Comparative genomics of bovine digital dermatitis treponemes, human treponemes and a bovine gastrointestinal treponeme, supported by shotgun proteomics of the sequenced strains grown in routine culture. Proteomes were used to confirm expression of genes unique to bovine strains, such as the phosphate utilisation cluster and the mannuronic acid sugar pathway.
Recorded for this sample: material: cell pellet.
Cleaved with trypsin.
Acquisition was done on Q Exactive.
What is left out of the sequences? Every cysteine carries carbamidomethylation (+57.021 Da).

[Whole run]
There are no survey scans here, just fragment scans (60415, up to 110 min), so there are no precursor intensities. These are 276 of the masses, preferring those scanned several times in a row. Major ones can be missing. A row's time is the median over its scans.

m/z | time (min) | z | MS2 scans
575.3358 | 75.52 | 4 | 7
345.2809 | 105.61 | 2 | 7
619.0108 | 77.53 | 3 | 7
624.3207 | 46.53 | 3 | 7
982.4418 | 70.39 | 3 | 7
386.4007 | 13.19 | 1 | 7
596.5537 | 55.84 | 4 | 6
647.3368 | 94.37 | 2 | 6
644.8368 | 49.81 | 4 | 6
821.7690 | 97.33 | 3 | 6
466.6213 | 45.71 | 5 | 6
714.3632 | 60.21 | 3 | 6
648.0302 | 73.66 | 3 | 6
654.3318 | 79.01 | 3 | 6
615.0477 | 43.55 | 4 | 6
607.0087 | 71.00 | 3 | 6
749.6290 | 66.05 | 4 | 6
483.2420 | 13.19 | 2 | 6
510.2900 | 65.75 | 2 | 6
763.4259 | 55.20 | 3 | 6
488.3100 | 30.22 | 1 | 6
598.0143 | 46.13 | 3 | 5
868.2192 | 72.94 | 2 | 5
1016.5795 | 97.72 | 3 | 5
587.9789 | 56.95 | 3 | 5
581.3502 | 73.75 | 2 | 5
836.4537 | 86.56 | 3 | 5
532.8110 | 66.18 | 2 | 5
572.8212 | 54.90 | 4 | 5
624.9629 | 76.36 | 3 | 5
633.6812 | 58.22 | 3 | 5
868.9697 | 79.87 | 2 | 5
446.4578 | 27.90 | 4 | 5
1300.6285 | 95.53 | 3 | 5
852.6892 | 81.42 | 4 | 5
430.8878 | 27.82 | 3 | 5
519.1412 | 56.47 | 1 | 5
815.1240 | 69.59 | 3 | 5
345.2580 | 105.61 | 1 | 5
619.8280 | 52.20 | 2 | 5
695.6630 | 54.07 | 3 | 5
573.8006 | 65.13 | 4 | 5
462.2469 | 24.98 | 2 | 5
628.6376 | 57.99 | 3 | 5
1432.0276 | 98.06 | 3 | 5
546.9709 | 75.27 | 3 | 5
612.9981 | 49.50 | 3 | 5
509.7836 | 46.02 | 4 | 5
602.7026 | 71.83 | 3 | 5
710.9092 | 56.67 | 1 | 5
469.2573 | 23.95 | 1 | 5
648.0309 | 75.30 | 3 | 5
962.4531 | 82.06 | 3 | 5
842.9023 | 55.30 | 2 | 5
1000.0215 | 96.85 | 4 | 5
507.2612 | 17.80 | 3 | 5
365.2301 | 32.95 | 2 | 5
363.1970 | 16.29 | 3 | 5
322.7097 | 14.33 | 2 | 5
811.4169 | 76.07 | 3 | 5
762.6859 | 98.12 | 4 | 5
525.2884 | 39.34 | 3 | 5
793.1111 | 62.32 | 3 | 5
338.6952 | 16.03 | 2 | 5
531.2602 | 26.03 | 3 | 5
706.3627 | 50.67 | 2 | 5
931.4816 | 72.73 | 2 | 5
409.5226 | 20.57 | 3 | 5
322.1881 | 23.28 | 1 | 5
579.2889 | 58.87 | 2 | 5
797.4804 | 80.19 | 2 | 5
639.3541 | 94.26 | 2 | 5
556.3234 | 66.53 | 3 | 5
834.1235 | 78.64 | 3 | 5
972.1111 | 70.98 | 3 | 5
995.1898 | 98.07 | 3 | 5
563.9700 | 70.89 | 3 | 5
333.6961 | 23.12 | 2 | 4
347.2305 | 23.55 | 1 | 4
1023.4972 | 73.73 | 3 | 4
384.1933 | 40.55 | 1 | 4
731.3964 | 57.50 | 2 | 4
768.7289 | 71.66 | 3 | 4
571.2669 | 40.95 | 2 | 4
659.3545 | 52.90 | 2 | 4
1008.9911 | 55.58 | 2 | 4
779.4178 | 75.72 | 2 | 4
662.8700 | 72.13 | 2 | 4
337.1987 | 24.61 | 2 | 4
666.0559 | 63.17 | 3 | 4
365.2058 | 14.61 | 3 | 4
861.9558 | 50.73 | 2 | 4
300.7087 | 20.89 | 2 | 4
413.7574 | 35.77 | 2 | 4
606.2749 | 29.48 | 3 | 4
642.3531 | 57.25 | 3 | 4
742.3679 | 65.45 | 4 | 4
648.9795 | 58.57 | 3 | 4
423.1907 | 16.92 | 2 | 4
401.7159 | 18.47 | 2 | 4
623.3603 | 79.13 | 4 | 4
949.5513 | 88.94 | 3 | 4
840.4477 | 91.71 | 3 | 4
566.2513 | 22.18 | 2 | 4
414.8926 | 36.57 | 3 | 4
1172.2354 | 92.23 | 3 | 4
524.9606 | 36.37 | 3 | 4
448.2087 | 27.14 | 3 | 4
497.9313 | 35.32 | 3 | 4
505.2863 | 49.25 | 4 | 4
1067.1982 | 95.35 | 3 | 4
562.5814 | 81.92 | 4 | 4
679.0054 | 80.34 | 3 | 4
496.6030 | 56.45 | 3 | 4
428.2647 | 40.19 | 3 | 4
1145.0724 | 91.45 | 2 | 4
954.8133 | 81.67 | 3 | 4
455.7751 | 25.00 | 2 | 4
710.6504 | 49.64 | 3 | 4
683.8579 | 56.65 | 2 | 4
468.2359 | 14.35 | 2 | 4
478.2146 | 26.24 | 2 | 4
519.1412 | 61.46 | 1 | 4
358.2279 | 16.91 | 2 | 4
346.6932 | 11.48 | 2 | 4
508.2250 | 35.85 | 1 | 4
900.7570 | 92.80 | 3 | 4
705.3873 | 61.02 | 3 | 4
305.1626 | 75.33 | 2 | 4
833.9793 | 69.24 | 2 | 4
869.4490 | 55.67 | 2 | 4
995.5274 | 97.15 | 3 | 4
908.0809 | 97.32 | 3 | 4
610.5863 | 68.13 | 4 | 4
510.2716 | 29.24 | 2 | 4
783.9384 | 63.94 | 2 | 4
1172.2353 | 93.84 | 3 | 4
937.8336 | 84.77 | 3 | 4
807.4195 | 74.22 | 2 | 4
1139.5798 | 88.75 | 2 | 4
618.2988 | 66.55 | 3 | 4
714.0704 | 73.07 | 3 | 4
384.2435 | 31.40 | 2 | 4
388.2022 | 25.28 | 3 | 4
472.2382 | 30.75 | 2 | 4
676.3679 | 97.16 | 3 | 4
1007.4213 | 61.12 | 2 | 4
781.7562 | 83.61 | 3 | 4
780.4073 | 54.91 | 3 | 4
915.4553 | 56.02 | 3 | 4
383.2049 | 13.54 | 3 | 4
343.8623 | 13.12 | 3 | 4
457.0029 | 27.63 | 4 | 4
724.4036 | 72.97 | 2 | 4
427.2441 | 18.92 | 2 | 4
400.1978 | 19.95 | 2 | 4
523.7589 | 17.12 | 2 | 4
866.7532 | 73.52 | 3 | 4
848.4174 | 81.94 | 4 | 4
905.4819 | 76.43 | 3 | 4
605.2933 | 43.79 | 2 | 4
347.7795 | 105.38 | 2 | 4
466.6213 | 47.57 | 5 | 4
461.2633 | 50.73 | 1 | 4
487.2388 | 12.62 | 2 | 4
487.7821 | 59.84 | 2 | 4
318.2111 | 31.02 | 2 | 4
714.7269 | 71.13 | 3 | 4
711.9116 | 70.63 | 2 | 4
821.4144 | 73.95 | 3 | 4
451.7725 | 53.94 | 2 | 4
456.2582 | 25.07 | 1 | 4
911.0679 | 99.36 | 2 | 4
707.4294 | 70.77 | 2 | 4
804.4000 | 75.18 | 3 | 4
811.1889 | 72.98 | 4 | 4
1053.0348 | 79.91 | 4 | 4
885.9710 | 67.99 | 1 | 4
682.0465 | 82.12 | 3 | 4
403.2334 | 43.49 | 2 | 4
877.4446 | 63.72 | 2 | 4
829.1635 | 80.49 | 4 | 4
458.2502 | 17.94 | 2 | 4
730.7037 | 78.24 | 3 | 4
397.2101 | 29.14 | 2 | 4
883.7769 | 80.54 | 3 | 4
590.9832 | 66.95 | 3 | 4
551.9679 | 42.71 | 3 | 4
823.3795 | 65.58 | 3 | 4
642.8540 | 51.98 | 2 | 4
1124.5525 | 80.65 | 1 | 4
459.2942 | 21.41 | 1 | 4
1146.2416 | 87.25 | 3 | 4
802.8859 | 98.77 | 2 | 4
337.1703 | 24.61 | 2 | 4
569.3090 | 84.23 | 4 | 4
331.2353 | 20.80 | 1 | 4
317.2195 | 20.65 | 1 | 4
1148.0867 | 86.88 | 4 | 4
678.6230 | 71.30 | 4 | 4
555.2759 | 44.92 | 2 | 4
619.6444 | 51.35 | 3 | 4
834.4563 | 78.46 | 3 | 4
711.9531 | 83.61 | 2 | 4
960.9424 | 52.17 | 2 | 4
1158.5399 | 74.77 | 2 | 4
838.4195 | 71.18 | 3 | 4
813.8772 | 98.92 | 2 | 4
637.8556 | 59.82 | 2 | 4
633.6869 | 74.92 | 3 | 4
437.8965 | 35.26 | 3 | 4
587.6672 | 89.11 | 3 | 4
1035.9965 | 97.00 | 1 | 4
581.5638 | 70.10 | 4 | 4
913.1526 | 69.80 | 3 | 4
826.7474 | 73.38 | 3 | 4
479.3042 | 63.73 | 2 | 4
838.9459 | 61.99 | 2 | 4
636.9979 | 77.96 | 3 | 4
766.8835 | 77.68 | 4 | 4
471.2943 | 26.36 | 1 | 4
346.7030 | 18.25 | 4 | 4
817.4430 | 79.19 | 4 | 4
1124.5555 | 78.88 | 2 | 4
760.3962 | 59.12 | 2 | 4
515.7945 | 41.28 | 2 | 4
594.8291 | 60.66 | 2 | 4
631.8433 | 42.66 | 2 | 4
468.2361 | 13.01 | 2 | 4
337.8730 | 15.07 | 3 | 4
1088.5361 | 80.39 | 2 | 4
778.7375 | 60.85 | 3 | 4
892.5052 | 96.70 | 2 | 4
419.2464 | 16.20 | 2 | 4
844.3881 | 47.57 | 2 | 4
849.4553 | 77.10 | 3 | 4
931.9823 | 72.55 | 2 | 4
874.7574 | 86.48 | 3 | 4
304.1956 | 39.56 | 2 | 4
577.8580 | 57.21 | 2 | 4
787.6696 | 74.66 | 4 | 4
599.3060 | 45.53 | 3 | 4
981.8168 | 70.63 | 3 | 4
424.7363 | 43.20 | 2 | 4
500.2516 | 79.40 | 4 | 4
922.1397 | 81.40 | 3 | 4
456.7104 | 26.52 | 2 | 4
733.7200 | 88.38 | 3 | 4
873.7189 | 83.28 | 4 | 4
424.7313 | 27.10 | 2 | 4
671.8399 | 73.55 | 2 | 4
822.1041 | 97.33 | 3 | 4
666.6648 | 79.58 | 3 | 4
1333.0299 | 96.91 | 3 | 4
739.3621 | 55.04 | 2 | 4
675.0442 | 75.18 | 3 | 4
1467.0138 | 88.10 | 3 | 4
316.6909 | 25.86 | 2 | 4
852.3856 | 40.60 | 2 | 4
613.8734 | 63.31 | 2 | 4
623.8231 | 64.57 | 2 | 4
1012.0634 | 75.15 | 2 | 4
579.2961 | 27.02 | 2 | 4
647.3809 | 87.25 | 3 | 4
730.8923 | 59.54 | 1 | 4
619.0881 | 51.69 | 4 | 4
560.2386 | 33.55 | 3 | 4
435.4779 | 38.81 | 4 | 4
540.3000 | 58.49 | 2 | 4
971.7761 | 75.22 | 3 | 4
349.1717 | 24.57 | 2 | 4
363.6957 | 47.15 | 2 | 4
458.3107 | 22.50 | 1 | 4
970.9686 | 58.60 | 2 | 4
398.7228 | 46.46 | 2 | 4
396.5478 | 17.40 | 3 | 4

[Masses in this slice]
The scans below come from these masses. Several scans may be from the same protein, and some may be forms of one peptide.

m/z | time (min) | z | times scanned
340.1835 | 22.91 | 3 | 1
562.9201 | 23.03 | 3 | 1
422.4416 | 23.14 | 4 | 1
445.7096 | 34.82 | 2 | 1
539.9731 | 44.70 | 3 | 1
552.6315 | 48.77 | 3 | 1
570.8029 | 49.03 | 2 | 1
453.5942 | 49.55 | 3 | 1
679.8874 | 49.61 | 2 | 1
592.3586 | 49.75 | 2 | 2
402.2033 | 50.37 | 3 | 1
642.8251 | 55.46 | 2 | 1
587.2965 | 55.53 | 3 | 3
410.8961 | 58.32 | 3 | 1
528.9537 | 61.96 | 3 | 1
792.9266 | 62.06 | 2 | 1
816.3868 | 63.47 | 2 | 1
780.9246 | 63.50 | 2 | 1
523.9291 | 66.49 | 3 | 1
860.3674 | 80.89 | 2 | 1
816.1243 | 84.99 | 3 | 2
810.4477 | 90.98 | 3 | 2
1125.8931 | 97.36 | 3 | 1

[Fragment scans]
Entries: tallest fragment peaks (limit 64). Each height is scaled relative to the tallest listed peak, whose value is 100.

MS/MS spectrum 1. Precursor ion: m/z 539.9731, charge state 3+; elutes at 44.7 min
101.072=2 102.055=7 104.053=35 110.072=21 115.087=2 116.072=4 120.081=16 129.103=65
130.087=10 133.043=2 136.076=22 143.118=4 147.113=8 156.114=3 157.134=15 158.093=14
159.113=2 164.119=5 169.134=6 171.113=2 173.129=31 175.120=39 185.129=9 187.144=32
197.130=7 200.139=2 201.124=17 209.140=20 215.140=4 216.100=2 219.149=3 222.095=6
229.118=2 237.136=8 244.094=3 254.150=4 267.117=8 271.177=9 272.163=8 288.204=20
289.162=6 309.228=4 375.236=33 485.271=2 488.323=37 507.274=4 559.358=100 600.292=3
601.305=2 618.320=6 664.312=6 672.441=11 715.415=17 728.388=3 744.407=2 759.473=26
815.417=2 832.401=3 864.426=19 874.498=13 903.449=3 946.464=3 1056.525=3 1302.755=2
Annotated peaks: 175.120 [y(1)], 288.204 [y(2)], 375.236 [y(3)], 488.323 [y(4)], 559.358 [y(5)], 672.441 [y(6)], 759.473 [y(7)], 874.498 [y(8)], 744.407 [b(6)], 946.464 [b(8)], 158.093 [y(1)-NH3], 271.177 [y(2)-NH3], 157.134 [internal IA-CO], 173.129 [internal SI-CO], 185.129 [internal IA], 201.124 [internal SI], 216.100 [internal NE-CO], 229.118 [internal LD], 244.094 [internal NE], 254.150 [internal SIA-H2O], 272.163 [internal SIA], 485.271 [internal KNEL], 102.055 [Imm-E], 104.053 [Imm-M]
Peptide matches:
1. MKKNELDSIALSIR (98%)
From: Transketolase (tkt, A0A0B7GWP7, Treponema phagedenis)

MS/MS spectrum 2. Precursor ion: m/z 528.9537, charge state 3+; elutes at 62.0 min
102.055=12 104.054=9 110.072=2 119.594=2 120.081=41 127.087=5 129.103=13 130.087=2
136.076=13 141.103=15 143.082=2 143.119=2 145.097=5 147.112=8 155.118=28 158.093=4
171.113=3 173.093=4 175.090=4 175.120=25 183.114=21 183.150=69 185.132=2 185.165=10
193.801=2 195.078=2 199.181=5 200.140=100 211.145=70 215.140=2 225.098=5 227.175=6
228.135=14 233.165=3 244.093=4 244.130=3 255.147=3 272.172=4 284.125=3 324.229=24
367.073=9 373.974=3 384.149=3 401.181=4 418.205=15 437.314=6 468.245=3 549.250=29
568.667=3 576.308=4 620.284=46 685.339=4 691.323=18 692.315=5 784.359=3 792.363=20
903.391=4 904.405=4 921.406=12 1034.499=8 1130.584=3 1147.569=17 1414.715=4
Annotated peaks: 175.120 [y(1)], 418.205 [y(3)], 549.250 [y(4)], 620.284 [y(5)], 691.323 [y(6)], 792.363 [y(7)], 921.406 [y(8)], 1034.499 [y(9)], 1147.569 [y(10)], 228.135 [b(2)], 158.093 [y(1)-NH3], 401.181 [y(3)-NH3], 903.391 [y(8)-H2O], 200.140 [a(2)], 143.082 [internal AA], 145.097 [internal TA-CO], 173.093 [internal TA], 183.150 [internal IP-CO], 199.181 [internal II-CO], 211.145 [internal IP], 227.175 [internal II], 244.093 [internal NE], 244.130 [internal TAA], 324.229 [internal IPI], 437.314 [internal IPII], 102.055 [Imm-E], 104.054 [Imm-M]
Peptide matches:
1. NIPIILETAAMNER (99%)
From: HPr kinase/phosphorylase (hprK, A0AAE6ITZ5, Treponema phagedenis)

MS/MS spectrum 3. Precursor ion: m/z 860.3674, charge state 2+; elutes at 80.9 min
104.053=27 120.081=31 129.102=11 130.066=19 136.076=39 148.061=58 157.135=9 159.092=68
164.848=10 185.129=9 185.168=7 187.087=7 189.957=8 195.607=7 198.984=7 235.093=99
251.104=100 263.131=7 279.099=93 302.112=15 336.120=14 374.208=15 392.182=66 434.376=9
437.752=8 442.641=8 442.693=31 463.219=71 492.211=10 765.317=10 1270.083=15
Annotated peaks: 148.061 [y(1)], 235.093 [y(2)], 279.099 [b(2)], 392.182 [b(3)], 463.219 [b(4)], 251.104 [a(2)], 157.135 [internal IA-CO], 185.129 [internal IA], 302.112 [internal DW], 336.120 [internal GYD], 104.053 [Imm-M], 136.076 [Imm-Y], 159.092 [Imm-W]
Peptide matches:
1. DYIAVN(+0.98)GVGYDWMSE (60%)
From: Extracellular solute-binding protein (TPHV1_110086, A0A0B7GV58, Treponema phagedenis), if the peptide is right

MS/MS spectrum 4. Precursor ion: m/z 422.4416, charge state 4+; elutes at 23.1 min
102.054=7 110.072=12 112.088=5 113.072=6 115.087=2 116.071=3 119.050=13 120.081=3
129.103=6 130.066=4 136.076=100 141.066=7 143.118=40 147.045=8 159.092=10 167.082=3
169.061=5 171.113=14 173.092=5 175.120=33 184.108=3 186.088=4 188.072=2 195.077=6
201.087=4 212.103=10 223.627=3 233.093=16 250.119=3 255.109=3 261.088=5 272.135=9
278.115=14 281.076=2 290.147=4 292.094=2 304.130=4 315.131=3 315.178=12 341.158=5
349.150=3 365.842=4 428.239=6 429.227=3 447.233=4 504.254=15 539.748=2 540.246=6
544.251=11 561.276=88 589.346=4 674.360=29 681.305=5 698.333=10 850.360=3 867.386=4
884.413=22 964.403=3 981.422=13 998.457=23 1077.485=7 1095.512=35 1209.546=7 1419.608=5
Annotated peaks: 175.120 [y(1)], 290.147 [y(2)], 223.627 [y(3)²⁺], 561.276 [y(4)], 698.333 [y(5)], 884.413 [y(6)], 998.457 [y(7)], 1095.512 [y(8)], 365.842 [y(8)³⁺], 1209.546 [y(9)], 278.115 [b(2)], 349.150 [b(3)], 272.135 [y(2)-H2O], 428.239 [y(3)-H2O], 429.227 [y(3)-NH3], 544.251 [y(4)-NH3], 681.305 [y(5)-NH3], 341.158 [y(5)-NH3²⁺], 867.386 [y(6)-NH3], 981.422 [y(7)-NH3], 539.748 [y(8)-NH3²⁺], 261.088 [b(2)-NH3], 250.119 [a(2)], 173.092 [internal AE-CO], 184.108 [internal NP-CO], 186.088 [internal NA], 201.087 [internal AE], 212.103 [internal NP], 315.131 [internal NAE], 102.054 [Imm-E], 110.072 [Imm-H], 112.088 [Imm-R-NH3], 136.076 [Imm-Y], 159.092 [Imm-W]
Peptide matches:
1. YNAENPNWHDRDR (99%)
From: Transketolase (tkt, A0A0B7GWP7, Treponema phagedenis)

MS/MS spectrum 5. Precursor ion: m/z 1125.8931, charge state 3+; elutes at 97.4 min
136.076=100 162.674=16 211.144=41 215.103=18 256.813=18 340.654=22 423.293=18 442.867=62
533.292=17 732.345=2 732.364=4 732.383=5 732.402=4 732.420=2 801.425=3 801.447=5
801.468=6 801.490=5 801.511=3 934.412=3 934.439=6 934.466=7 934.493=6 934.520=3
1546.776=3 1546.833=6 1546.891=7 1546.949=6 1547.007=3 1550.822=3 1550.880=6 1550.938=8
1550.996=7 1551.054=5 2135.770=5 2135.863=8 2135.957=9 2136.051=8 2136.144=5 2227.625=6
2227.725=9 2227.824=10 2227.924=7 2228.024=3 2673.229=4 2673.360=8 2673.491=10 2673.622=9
Annotated peaks: 533.292 [y(5)], 732.383 [y(7)], 934.466 [y(9)], 215.103 [b(2)], 136.076 [Imm-Y]
Peptide matches:
1. VDYPLIVAGTNDTNLFYMIDSVMAAQGDTLK (60%)
From: Extracellular solute-binding protein (TPHV1_110086, A0A0B7GV58, Treponema phagedenis), if the peptide is right

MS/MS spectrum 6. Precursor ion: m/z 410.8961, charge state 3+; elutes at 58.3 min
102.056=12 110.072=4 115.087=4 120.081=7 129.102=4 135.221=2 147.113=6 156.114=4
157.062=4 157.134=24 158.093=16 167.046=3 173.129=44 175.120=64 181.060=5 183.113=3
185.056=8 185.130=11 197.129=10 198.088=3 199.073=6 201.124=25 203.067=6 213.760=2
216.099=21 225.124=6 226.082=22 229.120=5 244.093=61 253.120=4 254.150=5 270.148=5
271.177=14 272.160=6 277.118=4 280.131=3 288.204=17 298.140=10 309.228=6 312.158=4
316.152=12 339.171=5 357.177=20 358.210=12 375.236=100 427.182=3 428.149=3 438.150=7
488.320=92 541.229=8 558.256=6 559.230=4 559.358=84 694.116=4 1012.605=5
Compared with scan 1, this peptide measures about 387.23 Da lighter. Recurring here: scan 1's y(1), y(2), y(3), y(4) and y(5). Shifted by that mass: scan 1's b(6) to 357.177 (b(3) here).
Annotated peaks: 175.120 [y(1)], 288.204 [y(2)], 375.236 [y(3)], 488.320 [y(4)], 559.358 [y(5)], 244.093 [b(2)], 357.177 [b(3)], 158.093 [y(1)-NH3], 271.177 [y(2)-NH3], 358.210 [y(3)-NH3], 226.082 [b(2)-H2O], 339.171 [b(3)-H2O], 541.229 [b(5)-H2O], 216.099 [a(2)], 157.134 [internal IA-CO], 173.129 [internal SI-CO], 183.113 [internal SI-H2O], 185.056 [internal DS-H2O], 185.130 [internal IA], 201.124 [internal SI], 203.067 [internal DS], 229.120 [internal LD], 254.150 [internal SIA-H2O], 272.160 [internal SIA], 298.140 [internal LDS-H2O], 316.152 [internal LDS], 102.056 [Imm-E]
Peptide matches:
1. NELDSIALSIR (99%)
From: Transketolase (tkt, A0A0B7GWP7, Treponema phagedenis)

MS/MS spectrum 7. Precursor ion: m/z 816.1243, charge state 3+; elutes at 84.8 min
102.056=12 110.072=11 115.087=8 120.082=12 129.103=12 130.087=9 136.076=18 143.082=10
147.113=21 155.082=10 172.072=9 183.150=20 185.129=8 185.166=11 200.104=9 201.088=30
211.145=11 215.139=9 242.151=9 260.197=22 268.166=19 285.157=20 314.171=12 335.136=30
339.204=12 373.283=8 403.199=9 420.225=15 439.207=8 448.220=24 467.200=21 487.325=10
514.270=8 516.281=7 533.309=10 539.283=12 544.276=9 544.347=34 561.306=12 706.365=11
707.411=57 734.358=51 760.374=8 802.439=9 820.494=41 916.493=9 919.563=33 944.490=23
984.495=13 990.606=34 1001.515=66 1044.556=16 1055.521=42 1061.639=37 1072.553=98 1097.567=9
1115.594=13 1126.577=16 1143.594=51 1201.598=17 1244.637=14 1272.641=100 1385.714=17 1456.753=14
Annotated peaks: 147.113 [y(1)], 260.197 [y(2)], 373.283 [y(3)], 487.325 [y(4)], 544.347 [y(5)], 707.411 [y(6)], 820.494 [y(7)], 919.563 [y(8)], 990.606 [y(9)], 1061.639 [y(10)], 467.200 [b(5)], 734.358 [b(8)], 944.490 [b(10)], 1001.515 [b(11)], 1072.553 [b(12)], 1143.594 [b(13)], 1272.641 [b(14)], 1385.714 [b(15)], 1456.753 [b(16)], 129.103 [y(1)-H2O], 130.087 [y(1)-NH3], 984.495 [b(11)-NH3], 1055.521 [b(12)-NH3], 1126.577 [b(13)-NH3], 439.207 [a(5)], 706.365 [a(8)], 1044.556 [a(12)], 1115.594 [a(13)], 1244.637 [a(14)], 115.087 [internal AA-CO], 143.082 [internal AA], 155.082 [internal PG], 172.072 [internal GN], 183.150 [internal LP-CO], 185.129 [internal LA], 200.104 [internal GAA], 201.088 [internal AE], 211.145 [internal LP], 242.151 [internal LGA], 268.166 [internal PGL], 285.157 [internal GNI], 314.171 [internal AEL], 335.136 [internal YGN], 339.204 [internal PLGA], 448.220 [internal LYGN], 539.283 [internal PLGAAE], 102.056 [Imm-E], 110.072 [Imm-H], 136.076 [Imm-Y]
Peptide matches:
1. ANSGHPGLPLGAAELAAVLYGNILK (99%)
From: Transketolase (tkt, A0A0B7GWP7, Treponema phagedenis)

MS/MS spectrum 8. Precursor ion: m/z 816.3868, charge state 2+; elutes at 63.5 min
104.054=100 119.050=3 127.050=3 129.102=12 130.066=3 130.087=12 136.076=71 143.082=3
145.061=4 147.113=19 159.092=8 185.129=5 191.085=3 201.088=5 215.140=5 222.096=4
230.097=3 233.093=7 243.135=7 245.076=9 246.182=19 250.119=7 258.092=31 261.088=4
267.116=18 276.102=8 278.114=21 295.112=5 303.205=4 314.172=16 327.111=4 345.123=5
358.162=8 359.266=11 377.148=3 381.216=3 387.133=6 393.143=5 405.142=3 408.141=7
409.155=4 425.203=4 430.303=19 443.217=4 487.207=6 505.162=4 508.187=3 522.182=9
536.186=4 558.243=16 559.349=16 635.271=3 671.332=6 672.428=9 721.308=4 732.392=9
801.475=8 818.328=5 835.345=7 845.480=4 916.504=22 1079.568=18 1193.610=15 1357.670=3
Annotated peaks: 147.113 [y(1)], 246.182 [y(2)], 359.266 [y(3)], 430.303 [y(4)], 559.349 [y(5)], 672.428 [y(6)], 801.475 [y(7)], 916.504 [y(8)], 1079.568 [y(9)], 1193.610 [y(10)], 145.061 [b(2)], 276.102 [b(3)], 129.102 [y(1)-H2O], 130.087 [y(1)-NH3], 127.050 [b(2)-H2O], 258.092 [b(3)-H2O], 536.186 [b(5)-NH3], 185.129 [internal AL], 201.088 [internal EA], 215.140 [internal EI-CO], 243.135 [internal EI], 245.076 [internal DE], 250.119 [internal YN-CO], 267.116 [internal MY-CO], 278.114 [internal YN], 295.112 [internal MY], 314.172 [internal IEA], 358.162 [internal DEI], 393.143 [internal NYD], 408.141 [internal YDE], 409.155 [internal MYN], 443.217 [internal EIEA], 487.207 [internal DEIE], 522.182 [internal NYDE], 104.054 [Imm-M], 136.076 [Imm-Y]
Peptide matches:
1. GSMYNYDEIEALVK (99%)
From: Transketolase (tkt, A0A0B7GWP7, Treponema phagedenis)

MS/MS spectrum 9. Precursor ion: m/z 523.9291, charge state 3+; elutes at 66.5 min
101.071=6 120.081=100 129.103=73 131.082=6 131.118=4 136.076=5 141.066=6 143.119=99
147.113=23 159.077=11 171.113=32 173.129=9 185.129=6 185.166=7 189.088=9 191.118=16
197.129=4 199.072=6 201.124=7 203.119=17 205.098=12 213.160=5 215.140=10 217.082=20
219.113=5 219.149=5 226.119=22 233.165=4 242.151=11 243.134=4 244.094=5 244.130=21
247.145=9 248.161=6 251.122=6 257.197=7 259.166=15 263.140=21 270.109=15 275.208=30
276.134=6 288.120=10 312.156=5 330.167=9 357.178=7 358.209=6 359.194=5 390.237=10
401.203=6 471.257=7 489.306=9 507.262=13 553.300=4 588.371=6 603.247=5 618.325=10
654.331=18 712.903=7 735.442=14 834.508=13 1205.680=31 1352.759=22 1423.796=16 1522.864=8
Annotated peaks: 147.113 [y(1)], 248.161 [y(2)], 507.262 [y(4)], 654.331 [y(5)], 242.151 [b(2)], 357.178 [b(3)], 603.247 [b(5)], 129.103 [y(1)-H2O], 358.209 [y(3)-H2O], 359.194 [y(3)-NH3], 101.071 [Imm-Q], 120.081 [Imm-F]
Peptide matches:
1. LQDMDISIFMQTK (99%)
From: Extracellular solute-binding protein (TPHV1_110086, A0A0B7GV58, Treponema phagedenis)
Probable second peptide in the scan: GLASELVAFGADKVFVVDKK (4+), giving 171.113 [b(2)], 275.208 [y(2)], 390.237 [y(3)], 489.306 [y(4)], 588.371 [y(5)], 735.442 [y(6)], 834.508 [y(7)], 1352.759 [y(12)], 1423.796 [y(13)], 1522.864 [y(14)]

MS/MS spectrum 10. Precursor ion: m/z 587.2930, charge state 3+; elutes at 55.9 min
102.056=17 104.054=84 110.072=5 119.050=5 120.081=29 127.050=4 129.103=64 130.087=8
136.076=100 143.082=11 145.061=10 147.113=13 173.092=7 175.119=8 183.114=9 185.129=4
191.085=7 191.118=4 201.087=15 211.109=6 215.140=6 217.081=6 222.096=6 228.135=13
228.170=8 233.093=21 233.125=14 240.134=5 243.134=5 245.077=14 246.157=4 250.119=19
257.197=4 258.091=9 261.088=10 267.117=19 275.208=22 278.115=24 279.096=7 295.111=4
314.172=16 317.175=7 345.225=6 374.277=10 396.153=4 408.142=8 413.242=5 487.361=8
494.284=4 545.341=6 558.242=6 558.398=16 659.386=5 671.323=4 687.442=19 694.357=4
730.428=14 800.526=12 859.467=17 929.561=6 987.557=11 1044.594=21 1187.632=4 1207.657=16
Compared with scan 8, the neutral mass is about 128.10 Da heavier. The peaks in common include scan 8's b(2) and y(1). Shifted by that mass: that scan's y(2) to 374.277 (y(3) here), y(3) to 487.361 (y(4) here), y(4) to 558.398 (y(5) here), y(5) to 687.442 (y(6) here), y(6) to 800.526 (y(7) here).
Annotated peaks: 147.113 [y(1)], 275.208 [y(2)], 374.277 [y(3)], 487.361 [y(4)], 558.398 [y(5)], 687.442 [y(6)], 800.526 [y(7)], 929.561 [y(8)], 1044.594 [y(9)], 1207.657 [y(10)], 145.061 [b(2)], 129.103 [y(1)-H2O], 130.087 [y(1)-NH3], 257.197 [y(2)-H2O], 127.050 [b(2)-H2O], 258.091 [b(3)-H2O], 173.092 [internal EA-CO], 185.129 [internal AL], 201.087 [internal EA], 215.140 [internal EI-CO], 217.081 [internal DE-CO], 228.170 [internal VK], 243.134 [internal EI], 245.077 [internal DE], 250.119 [internal YN-CO], 267.117 [internal MY-CO], 278.115 [internal YN], 279.096 [internal YD], 295.111 [internal MY], 314.172 [internal IEA], 408.142 [internal YDE], 413.242 [internal EALV], 102.056 [Imm-E], 104.054 [Imm-M], 136.076 [Imm-Y]
Peptide matches:
1. GSMYNYDEIEALVKK (99%)
From: Transketolase (tkt, A0A0B7GWP7, Treponema phagedenis)
Probable second peptide in the scan: LNFAEAEKEANSIVAR (3+), giving 175.119 [y(1)], 228.135 [b(2)], 246.157 [y(2)], 345.225 [y(3)], 545.341 [y(5)], 659.386 [y(6)], 859.467 [y(8)], 987.557 [y(9)]

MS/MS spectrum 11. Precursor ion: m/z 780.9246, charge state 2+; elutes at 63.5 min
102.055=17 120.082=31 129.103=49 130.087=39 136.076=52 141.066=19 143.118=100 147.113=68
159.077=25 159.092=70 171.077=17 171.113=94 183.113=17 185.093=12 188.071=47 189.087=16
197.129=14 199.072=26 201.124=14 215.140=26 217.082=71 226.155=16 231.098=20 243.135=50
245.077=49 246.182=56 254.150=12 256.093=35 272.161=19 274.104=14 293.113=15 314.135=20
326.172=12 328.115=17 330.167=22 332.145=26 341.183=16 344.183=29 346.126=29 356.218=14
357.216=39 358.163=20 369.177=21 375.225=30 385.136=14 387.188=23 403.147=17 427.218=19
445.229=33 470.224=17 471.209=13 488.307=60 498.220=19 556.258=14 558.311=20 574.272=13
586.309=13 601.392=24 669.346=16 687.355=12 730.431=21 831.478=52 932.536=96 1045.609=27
Annotated peaks: 147.113 [y(1)], 246.182 [y(2)], 375.225 [y(3)], 488.307 [y(4)], 601.392 [y(5)], 730.431 [y(6)], 831.478 [y(7)], 932.536 [y(8)], 1045.609 [y(9)], 171.113 [b(2)], 272.161 [b(3)], 387.188 [b(4)], 129.103 [y(1)-H2O], 130.087 [y(1)-NH3], 357.216 [y(3)-H2O], 687.355 [y(12)-NH3²⁺], 254.150 [b(3)-H2O], 369.177 [b(4)-H2O], 498.220 [b(5)-H2O], 143.118 [a(2)], 141.066 [internal GT-H2O], 159.077 [internal GT], 189.087 [internal TD-CO], 197.129 [internal LT-H2O], 199.072 [internal TD-H2O], 215.140 [internal LT], 217.082 [internal TD], 231.098 [internal TE], 243.135 [internal EL], 245.077 [internal DE], 256.093 [internal GTD-H2O], 274.104 [internal GTD], 314.135 [internal TTE-H2O], 326.172 [internal ELT-H2O], 328.115 [internal TDE-H2O], 332.145 [internal TTE], 344.183 [internal ELT], 346.126 [internal TDE], 356.218 [internal EIL], 358.163 [internal DEL], 403.147 [internal GTDE], 445.229 [internal ELTT], 102.055 [Imm-E]
Peptide matches:
1. LGTDELTTEILEVK (99%)
From: HPr kinase/phosphorylase (hprK, A0AAE6ITZ5, Treponema phagedenis)

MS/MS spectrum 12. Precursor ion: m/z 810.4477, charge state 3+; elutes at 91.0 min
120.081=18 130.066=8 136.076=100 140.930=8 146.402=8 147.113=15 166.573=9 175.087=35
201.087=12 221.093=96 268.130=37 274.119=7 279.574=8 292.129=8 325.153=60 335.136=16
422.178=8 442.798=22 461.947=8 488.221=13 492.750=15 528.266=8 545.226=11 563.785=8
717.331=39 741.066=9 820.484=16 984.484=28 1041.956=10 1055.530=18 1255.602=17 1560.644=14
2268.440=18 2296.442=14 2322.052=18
Annotated peaks: 147.113 [y(1)], 820.484 [y(7)], 274.119 [b(6)²⁺], 717.331 [b(8)], 984.484 [b(11)], 492.750 [b(11)²⁺], 1055.530 [b(12)], 528.266 [b(12)²⁺], 563.785 [b(13)²⁺], 1255.602 [b(14)], 335.136 [internal YGN], 136.076 [Imm-Y]
Peptide matches:
1. AN(-17.03)SGHPGLPLGAAELAAVLYGNILK (35%)
From: Transketolase (tkt, A0A0B7GWP7, Treponema phagedenis), if the peptide is right

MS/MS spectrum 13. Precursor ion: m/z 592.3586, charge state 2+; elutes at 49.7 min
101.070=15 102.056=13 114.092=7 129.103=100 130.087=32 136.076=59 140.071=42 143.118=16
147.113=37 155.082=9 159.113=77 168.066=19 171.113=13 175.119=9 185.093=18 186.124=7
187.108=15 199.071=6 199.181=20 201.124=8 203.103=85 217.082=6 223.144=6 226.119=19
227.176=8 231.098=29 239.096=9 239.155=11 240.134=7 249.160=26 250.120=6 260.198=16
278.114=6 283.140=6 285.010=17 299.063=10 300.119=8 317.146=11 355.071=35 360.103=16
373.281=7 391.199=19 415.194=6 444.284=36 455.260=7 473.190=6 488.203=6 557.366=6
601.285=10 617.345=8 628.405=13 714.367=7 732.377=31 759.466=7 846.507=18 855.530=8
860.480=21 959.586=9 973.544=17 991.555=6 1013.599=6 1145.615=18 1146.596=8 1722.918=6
Annotated peaks: 147.113 [y(1)], 260.198 [y(2)], 444.284 [y(4)], 557.366 [y(5)], 628.405 [y(6)], 855.530 [y(8)], 1013.599 [y(10)], 171.113 [b(2)], 129.103 [y(1)-H2O], 130.087 [y(1)-NH3], 240.134 [b(3)-H2O], 143.118 [a(2)]
Peptide matches:
1. VASANLALPSLK (99%)
From: Extracellular solute-binding protein (TPHV1_110086, A0A0B7GV58, Treponema phagedenis)

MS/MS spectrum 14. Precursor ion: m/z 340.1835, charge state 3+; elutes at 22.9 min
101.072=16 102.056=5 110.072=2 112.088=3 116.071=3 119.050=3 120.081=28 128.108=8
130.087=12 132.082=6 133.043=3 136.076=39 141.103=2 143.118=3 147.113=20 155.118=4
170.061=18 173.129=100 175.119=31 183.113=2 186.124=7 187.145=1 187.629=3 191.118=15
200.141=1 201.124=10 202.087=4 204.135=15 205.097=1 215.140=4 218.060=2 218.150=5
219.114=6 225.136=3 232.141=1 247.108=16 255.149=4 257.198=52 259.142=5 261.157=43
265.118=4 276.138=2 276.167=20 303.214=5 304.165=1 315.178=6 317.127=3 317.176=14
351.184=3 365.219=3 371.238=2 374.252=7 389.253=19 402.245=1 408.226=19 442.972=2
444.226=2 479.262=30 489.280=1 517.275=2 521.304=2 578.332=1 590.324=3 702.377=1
Annotated peaks: 175.119 [y(1)], 303.214 [y(2)], 374.252 [y(3)], 187.629 [y(3)²⁺], 489.280 [y(4)], 590.324 [y(5)], 351.184 [y(6)-H2O²⁺], 102.056 [Imm-E], 112.088 [Imm-R-NH3]
Peptide matches:
1. WIETDAKR (90%)
From: HPr kinase/phosphorylase (hprK, A0AAE6ITZ5, Treponema phagedenis)
Probable second peptide in the scan: TVAFGGK (2+), giving 147.113 [y(1)], 201.124 [b(2)], 204.135 [y(2)], 261.157 [y(3)], 408.226 [y(4)], 479.262 [y(5)], 578.332 [y(6)]

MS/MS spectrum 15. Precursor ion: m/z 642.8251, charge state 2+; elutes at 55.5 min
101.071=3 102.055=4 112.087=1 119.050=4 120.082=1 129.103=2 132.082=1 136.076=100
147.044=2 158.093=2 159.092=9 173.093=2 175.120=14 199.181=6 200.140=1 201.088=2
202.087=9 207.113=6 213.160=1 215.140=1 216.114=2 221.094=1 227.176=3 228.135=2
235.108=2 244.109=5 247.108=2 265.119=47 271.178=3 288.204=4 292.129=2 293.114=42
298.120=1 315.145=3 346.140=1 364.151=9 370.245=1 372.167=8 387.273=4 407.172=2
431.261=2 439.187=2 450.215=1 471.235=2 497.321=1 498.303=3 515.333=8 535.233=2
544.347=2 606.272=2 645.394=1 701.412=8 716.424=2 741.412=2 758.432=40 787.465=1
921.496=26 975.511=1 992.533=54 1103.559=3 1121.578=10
Annotated peaks: 175.120 [y(1)], 288.204 [y(2)], 387.273 [y(3)], 515.333 [y(4)], 701.412 [y(5)], 758.432 [y(6)], 921.496 [y(7)], 992.533 [y(8)], 1121.578 [y(9)], 293.114 [b(2)], 364.151 [b(3)], 158.093 [y(1)-NH3], 271.178 [y(2)-NH3], 370.245 [y(3)-NH3], 497.321 [y(4)-H2O], 498.303 [y(4)-NH3], 741.412 [y(6)-NH3], 975.511 [y(8)-NH3], 1103.559 [y(9)-H2O], 346.140 [b(3)-H2O], 265.119 [a(2)], 173.093 [internal EA-CO], 200.140 [internal QV-CO], 201.088 [internal EA], 207.113 [internal AY-CO], 213.160 [internal VL], 216.114 [internal GW-CO], 221.094 [internal YG], 228.135 [internal QV], 235.108 [internal AY], 244.109 [internal GW], 292.129 [internal AYG], 315.145 [internal WQ], 372.167 [internal GWQ], 407.172 [internal YGW], 471.235 [internal GWQV], 535.233 [internal YGWQ], 101.071 [Imm-Q], 102.055 [Imm-E], 112.087 [Imm-R-NH3], 136.076 [Imm-Y], 159.092 [Imm-W]
Peptide matches:
1. YEAYGWQVLR (99%)
From: Transketolase (tkt, A0A0B7GWP7, Treponema phagedenis)

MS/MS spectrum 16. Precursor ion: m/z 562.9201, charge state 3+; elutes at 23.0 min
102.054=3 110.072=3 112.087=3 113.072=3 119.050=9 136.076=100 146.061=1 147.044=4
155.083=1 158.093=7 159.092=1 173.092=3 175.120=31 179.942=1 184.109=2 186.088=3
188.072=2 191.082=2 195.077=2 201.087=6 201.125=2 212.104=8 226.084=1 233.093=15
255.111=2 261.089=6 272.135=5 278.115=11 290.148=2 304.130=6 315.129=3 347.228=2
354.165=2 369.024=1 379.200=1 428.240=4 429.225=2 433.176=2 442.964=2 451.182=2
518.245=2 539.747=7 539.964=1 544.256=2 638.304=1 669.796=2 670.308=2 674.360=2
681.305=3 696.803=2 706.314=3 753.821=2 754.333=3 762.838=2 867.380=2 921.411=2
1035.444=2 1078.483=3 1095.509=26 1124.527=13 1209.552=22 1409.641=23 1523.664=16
Same neutral mass as scan 4, at another charge and at about the same time. Shared peaks include that scan's b(2), y(1), y(2), y(8) and y(9).
Annotated peaks: 175.120 [y(1)], 290.148 [y(2)], 1095.509 [y(8)], 1209.552 [y(9)], 669.796 [y(10)²⁺], 1409.641 [y(11)], 1523.664 [y(12)], 278.115 [b(2)], 158.093 [y(1)-NH3], 272.135 [y(2)-H2O], 428.240 [y(3)-H2O], 429.225 [y(3)-NH3], 544.256 [y(4)-NH3], 681.305 [y(5)-NH3], 867.380 [y(6)-NH3], 1078.483 [y(8)-NH3], 539.747 [y(8)-NH3²⁺], 696.803 [y(11)-NH3²⁺], 753.821 [y(12)-NH3²⁺], 261.089 [b(2)-NH3], 173.092 [internal AE-CO], 184.109 [internal NP-CO], 186.088 [internal NA], 201.087 [internal AE], 212.104 [internal NP], 315.129 [internal NAE], 102.054 [Imm-E], 110.072 [Imm-H], 112.087 [Imm-R-NH3], 136.076 [Imm-Y], 159.092 [Imm-W]
Peptide matches:
1. YNAENPNWHDRDR (99%)
From: Transketolase (tkt, A0A0B7GWP7, Treponema phagedenis)

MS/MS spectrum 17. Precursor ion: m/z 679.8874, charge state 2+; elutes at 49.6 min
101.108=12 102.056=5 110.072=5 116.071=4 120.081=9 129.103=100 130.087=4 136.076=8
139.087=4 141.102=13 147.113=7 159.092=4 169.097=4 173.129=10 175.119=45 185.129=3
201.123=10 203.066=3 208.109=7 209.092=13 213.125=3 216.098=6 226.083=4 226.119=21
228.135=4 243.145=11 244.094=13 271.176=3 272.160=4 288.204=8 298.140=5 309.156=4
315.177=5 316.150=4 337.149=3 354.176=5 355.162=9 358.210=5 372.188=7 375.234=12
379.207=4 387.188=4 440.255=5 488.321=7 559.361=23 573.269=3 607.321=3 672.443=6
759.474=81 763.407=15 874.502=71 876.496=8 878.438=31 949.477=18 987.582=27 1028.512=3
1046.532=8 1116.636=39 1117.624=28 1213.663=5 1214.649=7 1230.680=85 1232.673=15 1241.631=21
Against scan 6, the neutral mass is about 128.09 Da heavier. Shared peaks include that scan's y(1), y(2), y(3), y(4) and y(5). Shifted by that mass: scan 6's b(2) to 372.188 (b(3) here).
Annotated peaks: 175.119 [y(1)], 288.204 [y(2)], 375.234 [y(3)], 488.321 [y(4)], 559.361 [y(5)], 672.443 [y(6)], 759.474 [y(7)], 874.502 [y(8)], 987.582 [y(9)], 1116.636 [y(10)], 1230.680 [y(11)], 243.145 [b(2)], 372.188 [b(3)], 271.176 [y(2)-NH3], 358.210 [y(3)-NH3], 1213.663 [y(11)-NH3], 607.321 [y(11)-NH3²⁺], 226.119 [b(2)-NH3], 354.176 [b(3)-H2O], 355.162 [b(3)-NH3], 101.108 [a(1)], 173.129 [internal SI-CO], 185.129 [internal IA], 201.123 [internal SI], 203.066 [internal DS], 216.098 [internal NE-CO], 226.083 [internal NE-H2O], 244.094 [internal NE], 272.160 [internal SIA], 298.140 [internal LDS-H2O], 316.150 [internal LDS], 387.188 [internal DSIA], 102.056 [Imm-E]
Peptide matches:
1. KNELDSIALSIR (99%)
From: Transketolase (tkt, A0A0B7GWP7, Treponema phagedenis)

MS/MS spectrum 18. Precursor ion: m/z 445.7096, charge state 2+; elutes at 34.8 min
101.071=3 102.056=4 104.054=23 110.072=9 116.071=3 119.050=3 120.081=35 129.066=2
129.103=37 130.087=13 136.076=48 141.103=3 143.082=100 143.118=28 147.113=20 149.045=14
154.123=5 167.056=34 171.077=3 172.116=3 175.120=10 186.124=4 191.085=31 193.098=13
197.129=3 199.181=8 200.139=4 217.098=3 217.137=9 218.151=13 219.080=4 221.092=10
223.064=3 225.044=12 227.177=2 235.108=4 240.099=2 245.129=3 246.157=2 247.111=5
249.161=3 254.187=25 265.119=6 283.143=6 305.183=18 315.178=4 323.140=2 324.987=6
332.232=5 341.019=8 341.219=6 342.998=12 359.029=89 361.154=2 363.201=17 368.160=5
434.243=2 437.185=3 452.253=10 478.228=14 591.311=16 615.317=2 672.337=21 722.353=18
Annotated peaks: 147.113 [y(1)], 218.151 [y(2)], 305.183 [y(3)], 452.253 [y(4)], 615.317 [y(5)], 672.337 [y(6)], 219.080 [b(2)], 129.103 [y(1)-H2O], 130.087 [y(1)-NH3], 200.139 [y(2)-H2O], 434.243 [y(4)-H2O], 191.085 [a(2)], 368.160 [internal GYF], 104.054 [Imm-M], 120.081 [Imm-F], 136.076 [Imm-Y]
Peptide matches:
1. SMGYFSAK (99%)
From: HPr kinase/phosphorylase (hprK, A0AAE6ITZ5, Treponema phagedenis)

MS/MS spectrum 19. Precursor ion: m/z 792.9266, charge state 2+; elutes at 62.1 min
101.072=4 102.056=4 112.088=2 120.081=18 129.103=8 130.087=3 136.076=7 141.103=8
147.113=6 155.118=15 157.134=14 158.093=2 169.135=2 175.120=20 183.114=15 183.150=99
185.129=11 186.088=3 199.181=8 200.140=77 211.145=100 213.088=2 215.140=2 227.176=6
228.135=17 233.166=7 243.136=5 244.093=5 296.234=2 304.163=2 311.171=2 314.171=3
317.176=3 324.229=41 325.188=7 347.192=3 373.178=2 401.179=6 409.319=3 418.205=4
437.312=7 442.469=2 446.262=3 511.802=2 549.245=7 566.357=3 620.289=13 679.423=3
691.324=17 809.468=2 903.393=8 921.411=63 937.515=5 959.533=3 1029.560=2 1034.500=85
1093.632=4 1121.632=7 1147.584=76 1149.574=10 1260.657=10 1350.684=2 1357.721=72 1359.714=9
Same neutral mass as scan 2, in a different charge state and at about the same time. Shared peaks include that scan's y(1), y(3), y(4), y(5), y(6), y(8), y(9) and y(10).
Annotated peaks: 175.120 [y(1)], 304.163 [y(2)], 418.205 [y(3)], 549.245 [y(4)], 620.289 [y(5)], 691.324 [y(6)], 921.411 [y(8)], 1034.500 [y(9)], 1147.584 [y(10)], 1260.657 [y(11)], 1357.721 [y(12)], 228.135 [b(2)], 325.188 [b(3)], 158.093 [y(1)-NH3], 401.179 [y(3)-NH3], 903.393 [y(8)-H2O], 200.140 [a(2)], 183.150 [internal IP-CO], 199.181 [internal II-CO], 211.145 [internal IP], 215.140 [internal LE-CO], 227.176 [internal II], 243.136 [internal LE], 244.093 [internal NE], 324.229 [internal IPI], 437.312 [internal IPII], 566.357 [internal PIILE], 102.056 [Imm-E], 112.088 [Imm-R-NH3]
Peptide matches:
1. NIPIILETAAMNER (99%)
From: HPr kinase/phosphorylase (hprK, A0AAE6ITZ5, Treponema phagedenis)
Probable second peptide in the scan: ALEEPIRQIAINAGLDGAVVAEK (3+), giving 147.113 [y(1)], 185.129 [b(2)], 314.171 [b(3)], 347.192 [y(3)], 446.262 [y(4)], 937.515 [b(8)], 1029.560 [y(11)], 1121.632 [b(10)]

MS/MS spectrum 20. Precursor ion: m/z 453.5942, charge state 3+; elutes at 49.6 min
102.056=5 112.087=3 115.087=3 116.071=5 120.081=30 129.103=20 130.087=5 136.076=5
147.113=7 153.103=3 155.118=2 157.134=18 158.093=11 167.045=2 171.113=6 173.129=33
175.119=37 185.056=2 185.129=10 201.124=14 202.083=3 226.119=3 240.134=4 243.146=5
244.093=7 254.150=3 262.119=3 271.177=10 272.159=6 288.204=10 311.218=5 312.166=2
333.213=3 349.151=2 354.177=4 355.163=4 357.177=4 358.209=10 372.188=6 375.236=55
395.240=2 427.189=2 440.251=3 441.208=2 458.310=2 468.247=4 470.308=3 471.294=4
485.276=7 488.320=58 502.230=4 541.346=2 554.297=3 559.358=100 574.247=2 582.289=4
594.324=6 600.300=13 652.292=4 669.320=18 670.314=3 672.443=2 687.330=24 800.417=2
Same neutral mass as scan 17, at another charge and at about the same time. Recurring here: scan 17's b(2), b(3), y(1), y(2), y(3), y(4), y(5) and y(6).
Annotated peaks: 175.119 [y(1)], 288.204 [y(2)], 375.236 [y(3)], 488.320 [y(4)], 559.358 [y(5)], 672.443 [y(6)], 243.146 [b(2)], 372.188 [b(3)], 485.276 [b(4)], 600.300 [b(5)], 687.330 [b(6)], 800.417 [b(7)], 158.093 [y(1)-NH3], 271.177 [y(2)-NH3], 358.209 [y(3)-NH3], 470.308 [y(4)-H2O], 471.294 [y(4)-NH3], 541.346 [y(5)-H2O], 226.119 [b(2)-NH3], 354.177 [b(3)-H2O], 355.163 [b(3)-NH3], 468.247 [b(4)-NH3], 582.289 [b(5)-H2O], 669.320 [b(6)-H2O], 157.134 [internal IA-CO], 173.129 [internal SI-CO], 185.129 [internal IA], 201.124 [internal SI], 244.093 [internal NE], 254.150 [internal SIA-H2O], 272.159 [internal SIA], 357.177 [internal NEL], 102.056 [Imm-E], 112.087 [Imm-R-NH3]
Peptide matches:
1. KNELDSIALSIR (99%)
From: Transketolase (tkt, A0A0B7GWP7, Treponema phagedenis)

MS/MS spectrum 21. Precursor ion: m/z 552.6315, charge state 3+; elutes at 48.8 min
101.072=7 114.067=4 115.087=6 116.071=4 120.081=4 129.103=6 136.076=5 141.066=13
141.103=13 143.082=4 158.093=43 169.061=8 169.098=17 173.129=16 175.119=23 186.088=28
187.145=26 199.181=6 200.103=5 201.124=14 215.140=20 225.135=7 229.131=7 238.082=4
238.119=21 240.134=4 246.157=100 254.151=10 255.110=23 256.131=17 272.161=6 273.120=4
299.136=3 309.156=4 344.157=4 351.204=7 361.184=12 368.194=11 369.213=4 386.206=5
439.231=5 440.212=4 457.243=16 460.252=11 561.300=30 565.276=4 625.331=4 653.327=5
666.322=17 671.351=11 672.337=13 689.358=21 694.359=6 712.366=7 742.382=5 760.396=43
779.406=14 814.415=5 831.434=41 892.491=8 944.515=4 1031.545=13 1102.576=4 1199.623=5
Annotated peaks: 175.119 [y(1)], 246.157 [y(2)], 361.184 [y(3)], 460.252 [y(4)], 561.300 [y(5)], 689.358 [y(6)], 760.396 [y(7)], 831.434 [y(8)], 944.515 [y(9)], 1031.545 [y(10)], 186.088 [b(2)], 273.120 [b(3)], 386.206 [b(4)], 457.243 [b(5)], 625.331 [b(7)], 712.366 [b(8)], 229.131 [y(2)-NH3], 344.157 [y(3)-NH3], 671.351 [y(6)-H2O], 672.337 [y(6)-NH3], 742.382 [y(7)-H2O], 814.415 [y(8)-NH3], 169.061 [b(2)-NH3], 255.110 [b(3)-H2O], 368.194 [b(4)-H2O], 439.231 [b(5)-H2O], 440.212 [b(5)-NH3], 694.359 [b(8)-H2O], 158.093 [a(2)], 115.087 [internal AA-CO], 141.103 [internal AP-CO], 143.082 [internal AA], 169.098 [internal AP], 173.129 [internal SL-CO], 200.103 [internal AQ], 201.124 [internal SL], 238.119 [internal PAS-H2O], 240.134 [internal APA], 254.151 [internal ASL-H2O], 256.131 [internal PAS], 272.161 [internal ASL], 369.213 [internal SLAP], 101.072 [Imm-Q]
Peptide matches:
1. NASLAPASLAAQTVDAR (99%)
From: Extracellular solute-binding protein (TPHV1_110086, A0A0B7GV58, Treponema phagedenis)

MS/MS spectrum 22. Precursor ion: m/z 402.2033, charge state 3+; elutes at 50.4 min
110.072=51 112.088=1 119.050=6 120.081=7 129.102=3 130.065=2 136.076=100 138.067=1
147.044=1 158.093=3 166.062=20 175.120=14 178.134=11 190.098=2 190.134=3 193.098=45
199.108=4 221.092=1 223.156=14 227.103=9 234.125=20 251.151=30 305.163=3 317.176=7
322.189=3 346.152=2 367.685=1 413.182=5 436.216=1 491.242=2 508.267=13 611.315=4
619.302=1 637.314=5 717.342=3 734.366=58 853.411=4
Annotated peaks: 175.120 [y(1)], 322.189 [y(2)], 508.267 [y(3)], 637.314 [y(4)], 734.366 [y(5)], 367.685 [y(5)²⁺], 436.216 [y(6)²⁺], 221.092 [b(2)], 158.093 [y(1)-NH3], 305.163 [y(2)-NH3], 491.242 [y(3)-NH3], 619.302 [y(4)-H2O], 717.342 [y(5)-NH3], 853.411 [y(6)-H2O], 193.098 [a(2)], 199.108 [internal PE-CO], 223.156 [internal LH-CO], 227.103 [internal PE], 251.151 [internal LH], 413.182 [internal PEW], 110.072 [Imm-H], 112.088 [Imm-R-NH3], 120.081 [Imm-F], 136.076 [Imm-Y]
Peptide matches:
1. GYLHPEWFR (99%)
From: Extracellular solute-binding protein (TPHV1_110086, A0A0B7GV58, Treponema phagedenis)

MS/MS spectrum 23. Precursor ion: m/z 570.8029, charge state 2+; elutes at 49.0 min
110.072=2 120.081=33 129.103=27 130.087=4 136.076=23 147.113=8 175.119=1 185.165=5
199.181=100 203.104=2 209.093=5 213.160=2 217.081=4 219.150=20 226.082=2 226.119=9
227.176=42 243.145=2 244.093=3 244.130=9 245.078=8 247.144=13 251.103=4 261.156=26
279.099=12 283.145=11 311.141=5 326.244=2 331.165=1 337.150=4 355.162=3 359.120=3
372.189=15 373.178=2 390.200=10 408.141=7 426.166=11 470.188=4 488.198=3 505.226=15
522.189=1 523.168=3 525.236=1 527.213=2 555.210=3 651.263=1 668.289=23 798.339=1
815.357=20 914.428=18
Annotated peaks: 147.113 [y(1)], 261.156 [y(2)], 390.200 [y(3)], 505.226 [y(4)], 668.289 [y(5)], 815.357 [y(6)], 914.428 [y(7)], 227.176 [b(2)], 326.244 [b(3)], 129.103 [y(1)-H2O], 130.087 [y(1)-NH3], 243.145 [y(2)-H2O], 244.130 [y(2)-NH3], 372.189 [y(3)-H2O], 488.198 [y(4)-NH3], 651.263 [y(5)-NH3], 798.339 [y(6)-NH3], 199.181 [a(2)], 185.165 [internal IV-CO], 213.160 [internal IV], 217.081 [internal DE-CO], 219.150 [internal VF-CO], 226.082 [internal EN-H2O], 244.093 [internal EN], 245.078 [internal DE], 247.144 [internal VF], 251.103 [internal YD-CO], 279.099 [internal YD], 283.145 [internal FY-CO], 311.141 [internal FY], 359.120 [internal DEN], 408.141 [internal YDE], 426.166 [internal FYD], 525.236 [internal VFYD], 555.210 [internal FYDE], 120.081 [Imm-F], 136.076 [Imm-Y]
Peptide matches:
1. LIVFYDENK (99%)
From: Transketolase (tkt, A0A0B7GWP7, Treponema phagedenis)

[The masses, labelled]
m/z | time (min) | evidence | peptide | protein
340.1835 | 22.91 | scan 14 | WIETDAKR | hprK
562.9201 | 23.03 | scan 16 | YNAENPNWHDRDR | tkt
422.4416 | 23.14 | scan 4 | YNAENPNWHDRDR | tkt
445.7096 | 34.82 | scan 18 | SMGYFSAK | hprK
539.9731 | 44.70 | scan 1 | MKKNELDSIALSIR | tkt
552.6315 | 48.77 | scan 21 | NASLAPASLAAQTVDAR | Extracellular solute-binding protein (A0A0B7GV58)
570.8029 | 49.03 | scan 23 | LIVFYDENK | tkt
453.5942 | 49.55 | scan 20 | KNELDSIALSIR | tkt
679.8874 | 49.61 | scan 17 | KNELDSIALSIR | tkt
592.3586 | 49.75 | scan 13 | VASANLALPSLK | Extracellular solute-binding protein (A0A0B7GV58)
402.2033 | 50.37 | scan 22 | GYLHPEWFR | Extracellular solute-binding protein (A0A0B7GV58)
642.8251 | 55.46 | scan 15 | YEAYGWQVLR | tkt
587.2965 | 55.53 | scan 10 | GSMYNYDEIEALVKK | tkt
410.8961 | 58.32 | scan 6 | NELDSIALSIR | tkt
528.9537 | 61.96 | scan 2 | NIPIILETAAMNER | hprK
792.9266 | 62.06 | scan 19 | NIPIILETAAMNER | hprK
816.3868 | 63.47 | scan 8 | GSMYNYDEIEALVK | tkt
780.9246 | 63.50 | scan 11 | LGTDELTTEILEVK | hprK
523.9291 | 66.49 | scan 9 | LQDMDISIFMQTK | Extracellular solute-binding protein (A0A0B7GV58)
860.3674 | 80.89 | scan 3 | DYIAVN(+0.98)GVGYDWMSE (uncertain) | Extracellular solute-binding protein (A0A0B7GV58), if the peptide is right
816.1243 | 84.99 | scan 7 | ANSGHPGLPLGAAELAAVLYGNILK | tkt
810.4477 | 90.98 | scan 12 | AN(-17.03)SGHPGLPLGAAELAAVLYGNILK (only a guess) | tkt, if the peptide is right
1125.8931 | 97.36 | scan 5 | VDYPLIVAGTNDTNLFYMIDSVMAAQGDTLK (uncertain) | Extracellular solute-binding protein (A0A0B7GV58), if the peptide is right

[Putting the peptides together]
- Scans 1, 4, 6, 7, 8, 10, 15, 16, 17, 20 and 23: 9 peptides of Transketolase (tkt, A0A0B7GWP7, Treponema phagedenis). These scans cover residues 1-14, 24-61, 180-188 and 207-231 of its 656 residues. Scan 12 may belong here too.
- Scans 2, 11, 14, 18 and 19: 4 peptides of HPr kinase/phosphorylase (hprK, A0AAE6ITZ5, Treponema phagedenis). These scans cover residues 253-266, 279-292, 295-302 and 311-318 of its 328 residues.
- Scans 9, 13, 21 and 22: 4 peptides of Extracellular solute-binding protein (TPHV1_110086, A0A0B7GV58, Treponema phagedenis). These scans cover residues 267-288, 363-379 and 387-398 of its 431 residues. Scans 3 and 5 may belong here too.